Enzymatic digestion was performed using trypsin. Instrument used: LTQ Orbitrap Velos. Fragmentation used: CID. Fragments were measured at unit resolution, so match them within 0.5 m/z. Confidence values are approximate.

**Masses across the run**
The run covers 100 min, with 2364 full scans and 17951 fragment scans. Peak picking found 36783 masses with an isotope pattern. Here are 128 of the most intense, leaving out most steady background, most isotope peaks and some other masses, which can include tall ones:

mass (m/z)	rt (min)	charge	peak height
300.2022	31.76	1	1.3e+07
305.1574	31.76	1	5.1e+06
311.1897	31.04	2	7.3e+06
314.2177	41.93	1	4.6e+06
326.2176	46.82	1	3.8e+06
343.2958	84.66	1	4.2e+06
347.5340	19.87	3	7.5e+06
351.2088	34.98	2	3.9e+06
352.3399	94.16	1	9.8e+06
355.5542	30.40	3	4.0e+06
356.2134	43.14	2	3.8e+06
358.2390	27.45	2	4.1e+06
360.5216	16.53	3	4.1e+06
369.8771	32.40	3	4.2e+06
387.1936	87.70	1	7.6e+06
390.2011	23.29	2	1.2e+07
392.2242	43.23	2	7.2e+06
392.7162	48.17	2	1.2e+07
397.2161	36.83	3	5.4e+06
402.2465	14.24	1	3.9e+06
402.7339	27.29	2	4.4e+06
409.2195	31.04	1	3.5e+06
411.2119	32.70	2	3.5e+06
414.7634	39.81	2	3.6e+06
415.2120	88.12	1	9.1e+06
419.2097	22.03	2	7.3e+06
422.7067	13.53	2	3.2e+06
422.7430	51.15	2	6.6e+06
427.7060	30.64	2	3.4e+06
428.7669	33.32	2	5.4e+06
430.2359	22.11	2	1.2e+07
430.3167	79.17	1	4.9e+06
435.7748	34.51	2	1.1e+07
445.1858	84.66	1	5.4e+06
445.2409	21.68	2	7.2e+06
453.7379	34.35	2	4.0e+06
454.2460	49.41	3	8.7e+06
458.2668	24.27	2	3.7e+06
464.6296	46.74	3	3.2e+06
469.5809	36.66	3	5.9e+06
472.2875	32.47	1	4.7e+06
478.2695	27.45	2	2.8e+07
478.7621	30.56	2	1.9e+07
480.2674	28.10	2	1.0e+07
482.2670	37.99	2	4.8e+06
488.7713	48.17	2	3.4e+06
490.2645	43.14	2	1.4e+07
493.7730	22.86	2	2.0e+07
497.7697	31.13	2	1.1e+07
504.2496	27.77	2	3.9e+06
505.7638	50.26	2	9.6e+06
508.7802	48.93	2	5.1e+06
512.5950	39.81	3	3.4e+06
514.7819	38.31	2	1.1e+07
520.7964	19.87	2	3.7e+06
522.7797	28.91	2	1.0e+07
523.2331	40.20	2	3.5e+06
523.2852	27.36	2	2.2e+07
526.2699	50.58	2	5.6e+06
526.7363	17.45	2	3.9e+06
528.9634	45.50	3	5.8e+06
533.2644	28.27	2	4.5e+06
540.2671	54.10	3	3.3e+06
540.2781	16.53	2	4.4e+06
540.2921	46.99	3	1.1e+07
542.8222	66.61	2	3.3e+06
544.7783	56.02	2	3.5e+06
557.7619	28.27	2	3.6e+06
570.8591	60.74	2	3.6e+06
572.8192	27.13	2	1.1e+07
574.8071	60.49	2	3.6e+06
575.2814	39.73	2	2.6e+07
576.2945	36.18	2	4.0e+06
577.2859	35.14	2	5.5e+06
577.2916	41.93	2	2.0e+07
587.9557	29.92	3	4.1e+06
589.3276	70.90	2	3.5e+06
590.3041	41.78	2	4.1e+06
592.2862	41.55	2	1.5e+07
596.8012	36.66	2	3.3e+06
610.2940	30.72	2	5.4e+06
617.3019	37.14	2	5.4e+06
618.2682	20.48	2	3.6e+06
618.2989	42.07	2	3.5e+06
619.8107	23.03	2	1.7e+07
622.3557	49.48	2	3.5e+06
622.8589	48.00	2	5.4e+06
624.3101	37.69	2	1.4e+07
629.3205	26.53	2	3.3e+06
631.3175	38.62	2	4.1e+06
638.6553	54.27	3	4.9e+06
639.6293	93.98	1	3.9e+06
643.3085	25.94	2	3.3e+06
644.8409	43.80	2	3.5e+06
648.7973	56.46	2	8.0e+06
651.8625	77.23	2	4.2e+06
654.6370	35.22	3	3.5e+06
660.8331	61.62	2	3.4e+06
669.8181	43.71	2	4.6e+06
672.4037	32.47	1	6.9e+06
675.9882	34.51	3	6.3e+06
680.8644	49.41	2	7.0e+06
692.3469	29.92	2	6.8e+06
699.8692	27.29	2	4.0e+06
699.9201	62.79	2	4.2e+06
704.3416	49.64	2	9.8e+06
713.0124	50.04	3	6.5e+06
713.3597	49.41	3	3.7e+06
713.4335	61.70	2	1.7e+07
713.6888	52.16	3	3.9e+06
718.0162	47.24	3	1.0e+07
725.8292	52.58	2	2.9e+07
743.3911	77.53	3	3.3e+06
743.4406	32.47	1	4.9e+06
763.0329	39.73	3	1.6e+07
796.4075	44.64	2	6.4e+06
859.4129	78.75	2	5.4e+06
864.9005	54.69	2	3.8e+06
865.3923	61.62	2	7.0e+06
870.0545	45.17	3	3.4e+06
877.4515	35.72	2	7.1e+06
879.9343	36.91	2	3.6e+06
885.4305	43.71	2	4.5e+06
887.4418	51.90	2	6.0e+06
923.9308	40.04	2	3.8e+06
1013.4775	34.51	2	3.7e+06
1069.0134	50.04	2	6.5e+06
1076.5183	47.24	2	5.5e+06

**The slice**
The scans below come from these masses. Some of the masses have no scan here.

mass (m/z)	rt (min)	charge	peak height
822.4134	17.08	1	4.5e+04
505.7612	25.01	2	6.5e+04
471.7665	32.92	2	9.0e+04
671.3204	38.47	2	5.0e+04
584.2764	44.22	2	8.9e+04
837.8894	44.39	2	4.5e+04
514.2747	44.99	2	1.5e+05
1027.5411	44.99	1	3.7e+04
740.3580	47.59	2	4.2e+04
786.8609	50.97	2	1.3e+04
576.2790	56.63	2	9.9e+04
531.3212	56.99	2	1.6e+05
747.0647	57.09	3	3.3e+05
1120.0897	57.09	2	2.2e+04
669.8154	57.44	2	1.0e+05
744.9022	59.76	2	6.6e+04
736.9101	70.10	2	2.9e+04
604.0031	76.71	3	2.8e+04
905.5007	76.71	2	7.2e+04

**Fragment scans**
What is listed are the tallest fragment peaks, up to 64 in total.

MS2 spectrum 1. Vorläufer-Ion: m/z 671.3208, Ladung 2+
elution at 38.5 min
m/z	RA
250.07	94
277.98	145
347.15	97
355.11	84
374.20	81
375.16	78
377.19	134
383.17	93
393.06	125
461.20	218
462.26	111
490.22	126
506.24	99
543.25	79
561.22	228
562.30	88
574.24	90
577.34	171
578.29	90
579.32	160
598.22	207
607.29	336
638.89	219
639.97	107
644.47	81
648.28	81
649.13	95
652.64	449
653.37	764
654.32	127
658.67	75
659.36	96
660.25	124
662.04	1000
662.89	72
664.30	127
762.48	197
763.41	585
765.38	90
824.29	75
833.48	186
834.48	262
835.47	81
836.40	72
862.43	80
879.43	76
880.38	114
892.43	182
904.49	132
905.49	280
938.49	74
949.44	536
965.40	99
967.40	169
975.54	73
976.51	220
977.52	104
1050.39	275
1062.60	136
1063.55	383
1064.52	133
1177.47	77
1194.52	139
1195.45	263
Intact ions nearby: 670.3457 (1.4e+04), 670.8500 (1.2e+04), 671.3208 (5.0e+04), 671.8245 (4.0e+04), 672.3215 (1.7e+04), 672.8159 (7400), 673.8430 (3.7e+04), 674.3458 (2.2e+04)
Best candidate: GAYTGEVSAEMVK
P(correct): 0.99
Peaks accounted for: 377.19 is y3 | 393.06 is b4 | 506.24 is y4 | 561.22 is b6-H2O | 562.30 is b6-H2O isotope | 577.34 is y5 | 579.32 is b6 | 607.29 is y11(2+) | 660.25 is b7-H2O | 662.04 is parent-H2O(2+) | 664.30 is y6 | 763.41 is y7 | 765.38 is b8 | 836.40 is b9 | 892.43 is y8 | 949.44 is y9 | 965.40 is b10 | 1050.39 is y10 | 1177.47 is b12-H2O | 1195.45 is b12

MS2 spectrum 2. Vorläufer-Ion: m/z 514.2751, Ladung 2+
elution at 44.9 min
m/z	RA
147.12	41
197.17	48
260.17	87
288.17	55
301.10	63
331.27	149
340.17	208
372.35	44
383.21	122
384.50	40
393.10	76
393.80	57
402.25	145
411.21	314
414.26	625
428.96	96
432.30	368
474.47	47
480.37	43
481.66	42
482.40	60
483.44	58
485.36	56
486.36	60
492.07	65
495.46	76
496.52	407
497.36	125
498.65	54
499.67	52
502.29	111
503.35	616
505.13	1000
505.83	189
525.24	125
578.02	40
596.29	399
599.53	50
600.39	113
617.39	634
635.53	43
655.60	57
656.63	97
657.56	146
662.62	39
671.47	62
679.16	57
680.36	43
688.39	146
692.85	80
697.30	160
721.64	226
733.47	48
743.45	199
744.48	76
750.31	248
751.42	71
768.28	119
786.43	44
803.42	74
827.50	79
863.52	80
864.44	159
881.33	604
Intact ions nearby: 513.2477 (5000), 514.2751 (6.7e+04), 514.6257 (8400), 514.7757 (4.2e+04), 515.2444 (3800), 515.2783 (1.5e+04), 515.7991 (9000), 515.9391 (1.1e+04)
Best candidate: [Gln->pyro-Glu]-QIDANATAIK
P(correct): 0.99
Peaks accounted for: 147.12 is y1 | 197.17 is a2 | 260.17 is y2 | 331.27 is y3 | 340.17 is b3 | 383.21 is a4 | 393.10 is b4-H2O | 402.25 is y8(2+) | 411.21 is b4 | 414.26 is y4-H2O | 432.30 is y4 | 485.36 is y5-H2O | 486.36 is y5-NH3 | 503.35 is y5 | 505.13 is parent-H2O(2+) | 525.24 is b5 | 596.29 is b6 | 600.39 is y6-NH3 | 617.39 is y6 | 671.47 is y7-NH3 | 688.39 is y7 | 697.30 is b7 | 750.31 is b8-H2O | 768.28 is b8 | 786.43 is y8-NH3 | 803.42 is y8 | 863.52 is b9-H2O | 864.44 is b9-NH3 | 881.33 is b9

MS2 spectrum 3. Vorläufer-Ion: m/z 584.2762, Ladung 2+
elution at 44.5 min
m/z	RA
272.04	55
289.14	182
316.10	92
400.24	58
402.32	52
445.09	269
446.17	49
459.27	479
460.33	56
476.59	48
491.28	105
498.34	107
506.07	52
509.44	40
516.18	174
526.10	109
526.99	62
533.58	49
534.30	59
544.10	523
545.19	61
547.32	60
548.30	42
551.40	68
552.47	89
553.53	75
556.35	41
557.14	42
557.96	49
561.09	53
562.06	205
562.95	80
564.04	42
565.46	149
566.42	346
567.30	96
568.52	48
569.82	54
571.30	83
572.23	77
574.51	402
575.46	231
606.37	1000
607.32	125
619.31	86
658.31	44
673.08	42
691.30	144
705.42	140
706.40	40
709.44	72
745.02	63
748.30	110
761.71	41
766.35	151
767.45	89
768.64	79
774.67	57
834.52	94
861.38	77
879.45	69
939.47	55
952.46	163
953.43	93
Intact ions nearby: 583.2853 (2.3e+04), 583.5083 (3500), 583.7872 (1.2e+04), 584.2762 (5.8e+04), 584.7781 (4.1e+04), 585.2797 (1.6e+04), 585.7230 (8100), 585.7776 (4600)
Best candidate: EGM[Oxidation]EVFGINR
P(correct): 0.99
Peaks accounted for: 289.14 is y2 | 316.10 is b3-H2O | 402.32 is y3 | 445.09 is b4-H2O | 459.27 is y4 | 460.33 is y4 isotope | 491.28 is y8(2+) | 606.37 is y5 | 607.32 is y5 isotope | 691.30 is b6-H2O | 705.42 is y6 | 706.40 is y6 isotope | 709.44 is b6 | 748.30 is b7-H2O | 766.35 is b7 | 767.45 is b7 isotope | 834.52 is y7 | 861.38 is b8-H2O | 879.45 is b8

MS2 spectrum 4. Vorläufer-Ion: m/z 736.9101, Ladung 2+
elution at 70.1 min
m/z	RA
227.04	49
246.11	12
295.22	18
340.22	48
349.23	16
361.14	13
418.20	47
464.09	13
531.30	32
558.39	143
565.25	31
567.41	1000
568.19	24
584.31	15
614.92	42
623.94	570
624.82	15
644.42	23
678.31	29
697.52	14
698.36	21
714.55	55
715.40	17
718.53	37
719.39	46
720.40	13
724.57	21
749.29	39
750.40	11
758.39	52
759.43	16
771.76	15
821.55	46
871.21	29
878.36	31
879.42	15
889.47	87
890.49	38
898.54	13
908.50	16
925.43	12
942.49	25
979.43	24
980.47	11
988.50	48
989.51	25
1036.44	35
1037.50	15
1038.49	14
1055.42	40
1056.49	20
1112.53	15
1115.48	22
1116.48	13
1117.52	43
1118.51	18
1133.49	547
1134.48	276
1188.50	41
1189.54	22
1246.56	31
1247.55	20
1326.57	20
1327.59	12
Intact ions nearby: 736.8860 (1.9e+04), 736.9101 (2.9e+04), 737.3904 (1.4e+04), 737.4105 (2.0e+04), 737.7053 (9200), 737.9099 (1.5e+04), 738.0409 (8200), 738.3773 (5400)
Best candidate: LLLPGTEAITDAMK
P(correct): 0.90
Peaks accounted for: 227.04 is b2 | 340.22 is b3 | 558.39 is y11-H2O(2+) | 565.25 is y5 | 567.41 is y11(2+) | 623.94 is y12(2+) | 678.31 is y6 | 749.29 is y7 | 750.40 is y7 isotope | 878.36 is y8 | 879.42 is y8 isotope | 908.50 is b9 | 979.43 is y9 | 980.47 is y9 isotope | 1036.44 is y10 | 1037.50 is y10 isotope | 1115.48 is y11-H2O | 1133.49 is y11 | 1134.48 is y11 isotope | 1246.56 is y12 | 1247.55 is y12 isotope | 1326.57 is b13 | 1327.59 is b13 isotope

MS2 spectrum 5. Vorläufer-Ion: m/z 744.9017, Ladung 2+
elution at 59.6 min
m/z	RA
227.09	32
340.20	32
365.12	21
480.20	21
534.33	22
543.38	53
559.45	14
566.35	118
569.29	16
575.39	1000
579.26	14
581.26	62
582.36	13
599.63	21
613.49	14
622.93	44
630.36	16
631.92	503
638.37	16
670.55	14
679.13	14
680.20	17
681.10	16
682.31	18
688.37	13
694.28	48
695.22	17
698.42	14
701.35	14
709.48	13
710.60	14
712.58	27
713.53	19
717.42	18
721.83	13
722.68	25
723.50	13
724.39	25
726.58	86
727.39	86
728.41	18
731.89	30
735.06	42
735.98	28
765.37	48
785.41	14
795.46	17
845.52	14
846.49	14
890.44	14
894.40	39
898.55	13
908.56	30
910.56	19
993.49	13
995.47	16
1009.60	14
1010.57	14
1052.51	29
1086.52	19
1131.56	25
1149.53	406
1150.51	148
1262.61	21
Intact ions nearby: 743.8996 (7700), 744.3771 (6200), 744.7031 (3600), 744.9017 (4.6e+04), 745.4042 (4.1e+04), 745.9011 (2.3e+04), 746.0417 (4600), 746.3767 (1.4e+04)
Against scan 4, the neutral mass is about 15.98 Da heavier. Shared peaks include that scan's b2, b3 and b9. Shifted by that mass: that scan's y5 to 581.26, y6 to 694.28, y7 to 765.37, y8 to 894.40, y10 to 1052.51.
Best candidate: LLLPGTEAITDAM[Oxidation]K
P(correct): 0.99
Peaks accounted for: 227.09 is b2 | 340.20 is b3 | 365.12 is y3 | 480.20 is y4 | 566.35 is y11-H2O(2+) | 575.39 is y11(2+) | 581.26 is y5 | 582.36 is y5 isotope | 622.93 is y12-H2O(2+) | 631.92 is y12(2+) | 694.28 is y6 | 695.22 is y6 isotope | 724.39 is b7 | 765.37 is y7 | 894.40 is y8 | 908.56 is b9 | 1052.51 is y10 | 1131.56 is y11-H2O | 1149.53 is y11 | 1150.51 is y11 isotope | 1262.61 is y12

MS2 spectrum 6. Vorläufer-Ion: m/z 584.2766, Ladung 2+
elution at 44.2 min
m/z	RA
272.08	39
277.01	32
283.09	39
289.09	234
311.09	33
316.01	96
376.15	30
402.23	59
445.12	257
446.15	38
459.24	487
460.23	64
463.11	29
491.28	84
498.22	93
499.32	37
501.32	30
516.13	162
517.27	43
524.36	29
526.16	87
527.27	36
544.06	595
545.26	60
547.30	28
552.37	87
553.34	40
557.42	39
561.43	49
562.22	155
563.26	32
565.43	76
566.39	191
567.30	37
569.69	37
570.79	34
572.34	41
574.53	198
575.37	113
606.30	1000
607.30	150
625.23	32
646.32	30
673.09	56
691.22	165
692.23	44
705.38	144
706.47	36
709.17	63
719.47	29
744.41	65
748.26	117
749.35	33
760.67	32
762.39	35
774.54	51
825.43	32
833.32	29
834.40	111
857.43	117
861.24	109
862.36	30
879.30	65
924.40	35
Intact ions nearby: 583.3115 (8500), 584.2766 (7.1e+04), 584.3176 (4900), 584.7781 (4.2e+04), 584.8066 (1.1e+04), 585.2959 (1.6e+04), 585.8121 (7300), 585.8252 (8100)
The same precursor as scan 3 and at about the same time. Recurring here: scan 3's b8, y2, y3, y4, y5, y6, y7 and y8(2+).
Best candidate: EGM[Oxidation]EVFGINR
P(correct): 0.99
Peaks accounted for: 272.08 is y2-NH3 | 289.09 is y2 | 316.01 is b3-H2O | 402.23 is y3 | 445.12 is b4-H2O | 446.15 is b4-H2O isotope | 459.24 is y4 | 460.23 is y4 isotope | 463.11 is b4 | 491.28 is y8(2+) | 562.22 is b5 | 563.26 is b5 isotope | 606.30 is y5 | 607.30 is y5 isotope | 691.22 is b6-H2O | 692.23 is b6-H2O isotope | 705.38 is y6 | 706.47 is y6 isotope | 709.17 is b6 | 748.26 is b7-H2O | 749.35 is b7-H2O isotope | 834.40 is y7 | 879.30 is b8

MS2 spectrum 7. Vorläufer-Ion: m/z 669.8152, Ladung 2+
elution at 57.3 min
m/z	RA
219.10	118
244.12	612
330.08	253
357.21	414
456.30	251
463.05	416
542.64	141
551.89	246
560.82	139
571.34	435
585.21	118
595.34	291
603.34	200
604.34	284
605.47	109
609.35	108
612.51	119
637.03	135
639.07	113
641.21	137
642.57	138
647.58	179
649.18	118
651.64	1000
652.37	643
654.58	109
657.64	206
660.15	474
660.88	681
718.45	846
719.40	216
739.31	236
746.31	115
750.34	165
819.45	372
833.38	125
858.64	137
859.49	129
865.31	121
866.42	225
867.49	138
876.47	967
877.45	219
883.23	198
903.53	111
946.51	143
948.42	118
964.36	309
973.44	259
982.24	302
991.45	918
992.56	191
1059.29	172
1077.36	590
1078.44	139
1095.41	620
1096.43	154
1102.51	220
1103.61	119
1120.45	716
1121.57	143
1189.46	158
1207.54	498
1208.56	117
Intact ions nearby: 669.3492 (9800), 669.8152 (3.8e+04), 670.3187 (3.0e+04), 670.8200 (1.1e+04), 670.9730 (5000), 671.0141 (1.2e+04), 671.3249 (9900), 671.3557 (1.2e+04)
Best candidate: MSEDGTFDVLPK
P(correct): 0.99
Peaks accounted for: 219.10 is b2 | 244.12 is y2 | 330.08 is b3-H2O | 357.21 is y3 | 456.30 is y4 | 463.05 is b4 | 560.82 is y10(2+) | 571.34 is y5 | 604.34 is y11(2+) | 660.88 is parent-H2O(2+) | 718.45 is y6 | 719.40 is y6 isotope | 750.34 is b7-H2O | 819.45 is y7 | 865.31 is b8-H2O | 876.47 is y8 | 877.45 is y8 isotope | 883.23 is b8 | 964.36 is b9-H2O | 973.44 is y9-H2O | 982.24 is b9 | 991.45 is y9 | 992.56 is y9 isotope | 1095.41 is b10 | 1096.43 is b10 isotope | 1102.51 is y10-H2O | 1103.61 is y10-H2O isotope | 1120.45 is y10 | 1121.57 is y10 isotope | 1207.54 is y11 | 1208.56 is y11 isotope

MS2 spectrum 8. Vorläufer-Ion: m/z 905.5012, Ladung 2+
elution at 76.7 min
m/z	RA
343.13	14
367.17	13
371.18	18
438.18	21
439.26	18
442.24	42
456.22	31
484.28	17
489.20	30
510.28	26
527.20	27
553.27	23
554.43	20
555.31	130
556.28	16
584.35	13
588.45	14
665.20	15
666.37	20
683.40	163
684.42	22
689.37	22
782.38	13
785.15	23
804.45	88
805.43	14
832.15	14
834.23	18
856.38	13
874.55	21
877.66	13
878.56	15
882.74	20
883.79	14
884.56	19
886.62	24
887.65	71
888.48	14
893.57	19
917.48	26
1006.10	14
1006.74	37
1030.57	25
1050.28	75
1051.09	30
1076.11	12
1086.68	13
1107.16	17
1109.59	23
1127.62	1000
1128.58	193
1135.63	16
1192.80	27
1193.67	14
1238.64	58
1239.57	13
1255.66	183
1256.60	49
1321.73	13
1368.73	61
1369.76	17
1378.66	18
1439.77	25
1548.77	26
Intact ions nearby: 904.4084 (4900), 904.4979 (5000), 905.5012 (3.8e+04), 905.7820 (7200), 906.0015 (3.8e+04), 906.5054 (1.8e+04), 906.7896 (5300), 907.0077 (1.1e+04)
Best candidate: AAVEALQPIIDTVGGIDK
P(correct): 0.99
Peaks accounted for: 442.24 is b5 | 489.20 is y5 | 527.20 is a6 | 555.31 is b6 | 556.28 is b6 isotope | 666.37 is b7-NH3 | 683.40 is b7 | 684.42 is b7 isotope | 689.37 is y7 | 785.15 is y15(2+) | 804.45 is y8 | 805.43 is y8 isotope | 917.48 is y9 | 1006.74 is b10 | 1030.57 is y10 | 1109.59 is y11-H2O | 1127.62 is y11 | 1128.58 is y11 isotope | 1238.64 is y12-NH3 | 1239.57 is y12-NH3 isotope | 1255.66 is y12 | 1256.60 is y12 isotope | 1321.73 is b13 | 1368.73 is y13 | 1369.76 is y13 isotope | 1439.77 is y14 | 1548.77 is b16

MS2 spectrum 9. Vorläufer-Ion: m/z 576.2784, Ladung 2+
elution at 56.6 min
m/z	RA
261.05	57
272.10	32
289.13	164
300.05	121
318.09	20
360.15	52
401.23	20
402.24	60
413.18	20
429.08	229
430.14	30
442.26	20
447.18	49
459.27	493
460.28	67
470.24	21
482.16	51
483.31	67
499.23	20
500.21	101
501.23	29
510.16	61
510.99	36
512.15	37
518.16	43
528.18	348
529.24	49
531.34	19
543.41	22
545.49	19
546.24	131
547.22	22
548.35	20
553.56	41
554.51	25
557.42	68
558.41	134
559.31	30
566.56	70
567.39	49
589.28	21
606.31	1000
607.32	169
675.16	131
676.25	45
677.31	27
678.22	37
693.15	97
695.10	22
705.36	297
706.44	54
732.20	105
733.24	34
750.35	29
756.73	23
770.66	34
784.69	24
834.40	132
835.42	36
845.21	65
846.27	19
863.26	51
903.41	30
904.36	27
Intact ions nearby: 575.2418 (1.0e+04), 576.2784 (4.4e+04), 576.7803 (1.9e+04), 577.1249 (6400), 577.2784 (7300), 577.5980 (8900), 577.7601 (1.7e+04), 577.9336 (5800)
Compared with scan 3, the neutral mass is about 16.00 Da lighter. The peaks in common include scan 3's y2, y3, y4, y5, y6 and y7. Moved by the same mass: that scan's b6 to 693.15, b7 to 750.35.
Best candidate: EGMEVFGINR
P(correct): 0.99
Peaks accounted for: 272.10 is y2-NH3 | 289.13 is y2 | 300.05 is b3-H2O | 318.09 is b3 | 402.24 is y3 | 429.08 is b4-H2O | 442.26 is y4-NH3 | 447.18 is b4 | 459.27 is y4 | 460.28 is y4 isotope | 518.16 is a5 | 528.18 is b5-H2O | 529.24 is b5-H2O isotope | 546.24 is b5 | 547.22 is b5 isotope | 589.28 is y5-NH3 | 606.31 is y5 | 607.32 is y5 isotope | 675.16 is b6-H2O | 676.25 is b6-H2O isotope | 693.15 is b6 | 705.36 is y6 | 706.44 is y6 isotope | 732.20 is b7-H2O | 733.24 is b7-H2O isotope | 750.35 is b7 | 834.40 is y7

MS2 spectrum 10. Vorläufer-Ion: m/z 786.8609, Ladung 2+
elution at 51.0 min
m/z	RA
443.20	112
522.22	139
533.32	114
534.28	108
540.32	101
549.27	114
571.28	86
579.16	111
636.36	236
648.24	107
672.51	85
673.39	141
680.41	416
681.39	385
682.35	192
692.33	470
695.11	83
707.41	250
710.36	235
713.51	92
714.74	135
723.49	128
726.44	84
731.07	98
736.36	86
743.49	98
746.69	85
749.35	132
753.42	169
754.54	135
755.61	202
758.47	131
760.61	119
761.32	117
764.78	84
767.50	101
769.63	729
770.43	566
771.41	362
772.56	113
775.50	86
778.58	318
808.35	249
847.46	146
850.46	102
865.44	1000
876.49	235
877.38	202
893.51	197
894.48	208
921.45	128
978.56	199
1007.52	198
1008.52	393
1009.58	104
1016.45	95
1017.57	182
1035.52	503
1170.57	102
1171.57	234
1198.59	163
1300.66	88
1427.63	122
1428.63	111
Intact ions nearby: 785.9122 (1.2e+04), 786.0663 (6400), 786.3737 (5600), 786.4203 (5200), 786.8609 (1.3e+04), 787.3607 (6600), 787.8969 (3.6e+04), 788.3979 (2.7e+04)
Best candidate: GSEEYNNVFDTAVK
P(correct): 0.90
Peaks accounted for: 533.32 is y5 | 680.41 is y6 | 758.47 is y13(2+) | 893.51 is y8 | 1007.52 is y9 | 1170.57 is y10

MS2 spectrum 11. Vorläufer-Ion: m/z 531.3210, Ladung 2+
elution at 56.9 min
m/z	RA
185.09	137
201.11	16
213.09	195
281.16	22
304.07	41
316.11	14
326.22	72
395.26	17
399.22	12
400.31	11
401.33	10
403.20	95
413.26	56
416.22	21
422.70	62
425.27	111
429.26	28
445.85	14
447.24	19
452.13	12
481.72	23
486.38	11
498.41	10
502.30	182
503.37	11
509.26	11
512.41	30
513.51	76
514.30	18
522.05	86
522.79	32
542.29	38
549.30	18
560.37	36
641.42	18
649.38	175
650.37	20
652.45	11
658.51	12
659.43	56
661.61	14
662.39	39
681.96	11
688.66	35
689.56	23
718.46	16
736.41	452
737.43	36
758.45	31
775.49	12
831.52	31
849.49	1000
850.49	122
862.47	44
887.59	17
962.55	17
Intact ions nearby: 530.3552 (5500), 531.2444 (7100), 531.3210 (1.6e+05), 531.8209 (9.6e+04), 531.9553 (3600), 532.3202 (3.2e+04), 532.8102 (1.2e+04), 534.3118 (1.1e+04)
Best candidate: VIISFVVER
P(correct): 0.99
Peaks accounted for: 185.09 is a2 | 213.09 is b2 | 304.07 is y2 | 326.22 is b3 | 403.20 is y3 | 413.26 is b4 | 416.22 is y7-H2O(2+) | 425.27 is y7(2+) | 481.72 is y8(2+) | 502.30 is y4 | 503.37 is y4 isotope | 522.05 is parent-H2O(2+) | 542.29 is b5-H2O | 560.37 is b5 | 649.38 is y5 | 650.37 is y5 isotope | 659.43 is b6 | 736.41 is y6 | 737.43 is y6 isotope | 758.45 is b7 | 831.52 is y7-H2O | 849.49 is y7 | 850.49 is y7 isotope

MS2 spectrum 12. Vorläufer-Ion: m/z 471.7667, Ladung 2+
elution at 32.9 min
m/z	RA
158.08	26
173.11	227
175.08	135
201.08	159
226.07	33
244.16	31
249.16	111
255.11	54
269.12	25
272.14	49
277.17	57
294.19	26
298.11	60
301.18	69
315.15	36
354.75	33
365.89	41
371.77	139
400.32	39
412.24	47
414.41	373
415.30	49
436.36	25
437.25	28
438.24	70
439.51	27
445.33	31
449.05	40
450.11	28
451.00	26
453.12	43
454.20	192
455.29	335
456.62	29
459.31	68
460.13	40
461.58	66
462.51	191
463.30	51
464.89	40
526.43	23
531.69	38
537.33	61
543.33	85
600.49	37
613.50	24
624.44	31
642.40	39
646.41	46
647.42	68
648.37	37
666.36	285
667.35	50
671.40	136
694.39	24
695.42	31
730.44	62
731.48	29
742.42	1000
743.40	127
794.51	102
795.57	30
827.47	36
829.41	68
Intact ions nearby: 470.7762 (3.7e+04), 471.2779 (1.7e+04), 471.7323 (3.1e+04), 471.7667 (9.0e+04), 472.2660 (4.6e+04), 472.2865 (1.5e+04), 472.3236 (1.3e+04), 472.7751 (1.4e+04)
Best candidate: SIAQELGPK
P(correct): 0.99
Peaks accounted for: 173.11 is a2 | 201.08 is b2 | 272.14 is b3 | 301.18 is y3 | 371.77 is y7(2+) | 400.32 is b4 | 414.41 is y4 | 415.30 is y4 isotope | 543.33 is y5 | 624.44 is b6-H2O | 642.40 is b6 | 671.40 is y6 | 742.42 is y7 | 743.40 is y7 isotope

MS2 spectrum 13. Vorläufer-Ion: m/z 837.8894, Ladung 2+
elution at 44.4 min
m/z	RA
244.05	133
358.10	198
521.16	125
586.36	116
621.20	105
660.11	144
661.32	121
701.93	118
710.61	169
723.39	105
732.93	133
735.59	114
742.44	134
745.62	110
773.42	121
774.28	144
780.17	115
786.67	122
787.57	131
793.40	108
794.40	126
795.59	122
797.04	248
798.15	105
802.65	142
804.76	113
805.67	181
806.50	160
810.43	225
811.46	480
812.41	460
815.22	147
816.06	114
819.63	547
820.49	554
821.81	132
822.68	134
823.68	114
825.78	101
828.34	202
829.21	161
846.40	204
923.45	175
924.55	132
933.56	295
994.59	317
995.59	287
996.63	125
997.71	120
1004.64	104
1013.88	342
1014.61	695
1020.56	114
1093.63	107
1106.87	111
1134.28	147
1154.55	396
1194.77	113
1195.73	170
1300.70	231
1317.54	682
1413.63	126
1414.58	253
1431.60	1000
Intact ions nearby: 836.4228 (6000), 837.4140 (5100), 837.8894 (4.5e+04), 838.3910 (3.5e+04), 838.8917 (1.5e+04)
Best candidate: QNIGQNSSPDIYNPQ
P(correct): 0.99
Peaks accounted for: 244.05 is y2 | 358.10 is y3 | 521.16 is y4 | 742.44 is b7 | 828.34 is y7-H2O | 846.40 is y7 | 1020.56 is y9 | 1154.55 is b11 | 1317.54 is b12 | 1413.63 is b13-H2O | 1414.58 is b13-NH3 or y13-H2O | 1431.60 is b13

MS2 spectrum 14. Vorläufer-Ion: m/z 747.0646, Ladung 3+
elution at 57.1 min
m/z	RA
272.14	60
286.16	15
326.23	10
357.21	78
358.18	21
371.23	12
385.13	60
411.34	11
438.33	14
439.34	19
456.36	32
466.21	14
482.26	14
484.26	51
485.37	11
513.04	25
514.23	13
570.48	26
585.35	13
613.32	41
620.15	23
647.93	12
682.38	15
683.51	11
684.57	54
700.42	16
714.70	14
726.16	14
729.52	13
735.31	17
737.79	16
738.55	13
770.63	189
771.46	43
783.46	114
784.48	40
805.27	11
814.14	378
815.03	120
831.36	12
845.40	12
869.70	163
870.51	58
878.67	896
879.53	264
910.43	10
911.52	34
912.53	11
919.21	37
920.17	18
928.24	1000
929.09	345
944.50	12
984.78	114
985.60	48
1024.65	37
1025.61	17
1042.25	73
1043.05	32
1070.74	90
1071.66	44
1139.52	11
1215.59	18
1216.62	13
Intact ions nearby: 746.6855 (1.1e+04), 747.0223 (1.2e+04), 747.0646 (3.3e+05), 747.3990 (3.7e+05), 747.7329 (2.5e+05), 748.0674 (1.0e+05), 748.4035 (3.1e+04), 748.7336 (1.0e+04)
Best candidate: VGDIVESGDEVDIKPGNALALK
P(correct): 0.99
Peaks accounted for: 272.14 is b3 | 357.21 is a4 | 385.13 is b4 | 484.26 is b5 | 485.37 is b5 isotope | 513.04 is y10(2+) | 570.48 is y11(2+) | 613.32 is b6 | 620.15 is y12(2+) | 684.57 is y13(2+) | 770.63 is y15(2+) | 783.46 is y8 | 784.48 is y8 isotope | 814.14 is y16(2+) | 869.70 is y17-H2O(2+) | 878.67 is y17(2+) | 911.52 is y9 | 912.53 is y9 isotope | 928.24 is y18(2+) | 984.78 is y19(2+) | 1024.65 is y10 | 1025.61 is y10 isotope | 1042.25 is y20(2+) | 1070.74 is y21(2+)

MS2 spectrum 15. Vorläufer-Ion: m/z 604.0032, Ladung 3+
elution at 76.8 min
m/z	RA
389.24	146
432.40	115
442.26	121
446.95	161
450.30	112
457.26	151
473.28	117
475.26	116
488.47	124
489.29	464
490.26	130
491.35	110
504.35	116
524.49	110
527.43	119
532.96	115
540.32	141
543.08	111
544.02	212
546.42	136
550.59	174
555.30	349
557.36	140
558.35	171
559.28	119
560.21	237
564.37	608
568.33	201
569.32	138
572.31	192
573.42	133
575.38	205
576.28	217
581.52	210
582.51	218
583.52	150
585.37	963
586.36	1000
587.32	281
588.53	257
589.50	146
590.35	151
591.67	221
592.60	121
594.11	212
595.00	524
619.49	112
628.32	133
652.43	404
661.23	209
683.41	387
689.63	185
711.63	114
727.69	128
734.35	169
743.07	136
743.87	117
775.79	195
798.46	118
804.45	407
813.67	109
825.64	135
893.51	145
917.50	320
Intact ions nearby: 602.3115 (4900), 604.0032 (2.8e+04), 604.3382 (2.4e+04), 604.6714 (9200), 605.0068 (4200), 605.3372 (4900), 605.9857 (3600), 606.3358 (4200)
The same neutral mass as scan 8, in a different charge state and at about the same time. Shared peaks include that scan's b5, b6, b7, y5, y8 and y9.
Best candidate: AAVEALQPIIDTVGGIDK
P(correct): 0.99
Peaks accounted for: 442.26 is b5 | 489.29 is y5 | 490.26 is y5 isotope | 555.30 is b6 | 564.37 is y11(2+) | 652.43 is b13-H2O(2+) | 683.41 is b7 | 804.45 is y8 | 893.51 is b9 | 917.50 is y9

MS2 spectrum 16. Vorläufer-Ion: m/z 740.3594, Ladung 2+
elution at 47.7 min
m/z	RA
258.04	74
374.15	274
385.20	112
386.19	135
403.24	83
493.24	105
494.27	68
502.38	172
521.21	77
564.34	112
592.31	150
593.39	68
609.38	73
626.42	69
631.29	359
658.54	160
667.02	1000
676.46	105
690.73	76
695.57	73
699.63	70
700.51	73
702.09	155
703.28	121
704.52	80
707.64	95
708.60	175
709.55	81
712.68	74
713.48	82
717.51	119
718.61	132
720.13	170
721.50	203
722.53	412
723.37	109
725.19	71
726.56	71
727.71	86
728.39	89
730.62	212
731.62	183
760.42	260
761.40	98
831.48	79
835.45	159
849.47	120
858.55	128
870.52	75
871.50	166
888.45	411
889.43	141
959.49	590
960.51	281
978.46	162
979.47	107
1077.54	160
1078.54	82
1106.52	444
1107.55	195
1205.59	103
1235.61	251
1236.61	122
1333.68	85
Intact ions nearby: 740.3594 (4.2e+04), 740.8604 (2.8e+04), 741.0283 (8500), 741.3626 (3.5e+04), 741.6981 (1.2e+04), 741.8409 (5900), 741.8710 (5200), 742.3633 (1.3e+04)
Best candidate: FPEFAQEEVQQK
P(correct): 0.99
Peaks accounted for: 258.04 is y2-NH3 | 374.15 is b3 | 385.20 is y3-H2O | 386.19 is y3-NH3 | 403.24 is y3 | 493.24 is a4 | 502.38 is y4 | 521.21 is b4 | 564.34 is a5 | 592.31 is b5 | 593.39 is b5 isotope | 609.38 is y10-H2O(2+) | 631.29 is y5 | 667.02 is y11(2+) | 760.42 is y6 | 761.40 is y6 isotope | 831.48 is b7-H2O | 849.47 is b7 | 870.52 is y7-H2O | 888.45 is y7 | 889.43 is y7 isotope | 959.49 is y8 | 960.51 is y8 isotope | 978.46 is b8 | 979.47 is b8 isotope | 1077.54 is b9 | 1078.54 is b9 isotope | 1106.52 is y9 | 1107.55 is y9 isotope | 1205.59 is b10 | 1235.61 is y10 | 1236.61 is y10 isotope | 1333.68 is b11

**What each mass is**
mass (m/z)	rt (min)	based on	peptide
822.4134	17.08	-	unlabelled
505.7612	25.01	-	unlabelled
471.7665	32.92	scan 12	SIAQELGPK
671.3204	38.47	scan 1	GAYTGEVSAEMVK
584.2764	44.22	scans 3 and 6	EGM[Oxidation]EVFGINR
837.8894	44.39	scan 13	QNIGQNSSPDIYNPQ
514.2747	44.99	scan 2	[Gln->pyro-Glu]-QIDANATAIK
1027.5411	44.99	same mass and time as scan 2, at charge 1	[Gln->pyro-Glu]-QIDANATAIK
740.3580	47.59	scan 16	FPEFAQEEVQQK
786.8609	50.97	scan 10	GSEEYNNVFDTAVK
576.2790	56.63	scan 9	EGMEVFGINR
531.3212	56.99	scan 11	VIISFVVER
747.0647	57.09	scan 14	VGDIVESGDEVDIKPGNALALK
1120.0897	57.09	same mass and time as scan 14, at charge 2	VGDIVESGDEVDIKPGNALALK
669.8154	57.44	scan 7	MSEDGTFDVLPK
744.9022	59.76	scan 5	LLLPGTEAITDAM[Oxidation]K
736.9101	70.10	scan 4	LLLPGTEAITDAMK
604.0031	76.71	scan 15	AAVEALQPIIDTVGGIDK
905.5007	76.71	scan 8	AAVEALQPIIDTVGGIDK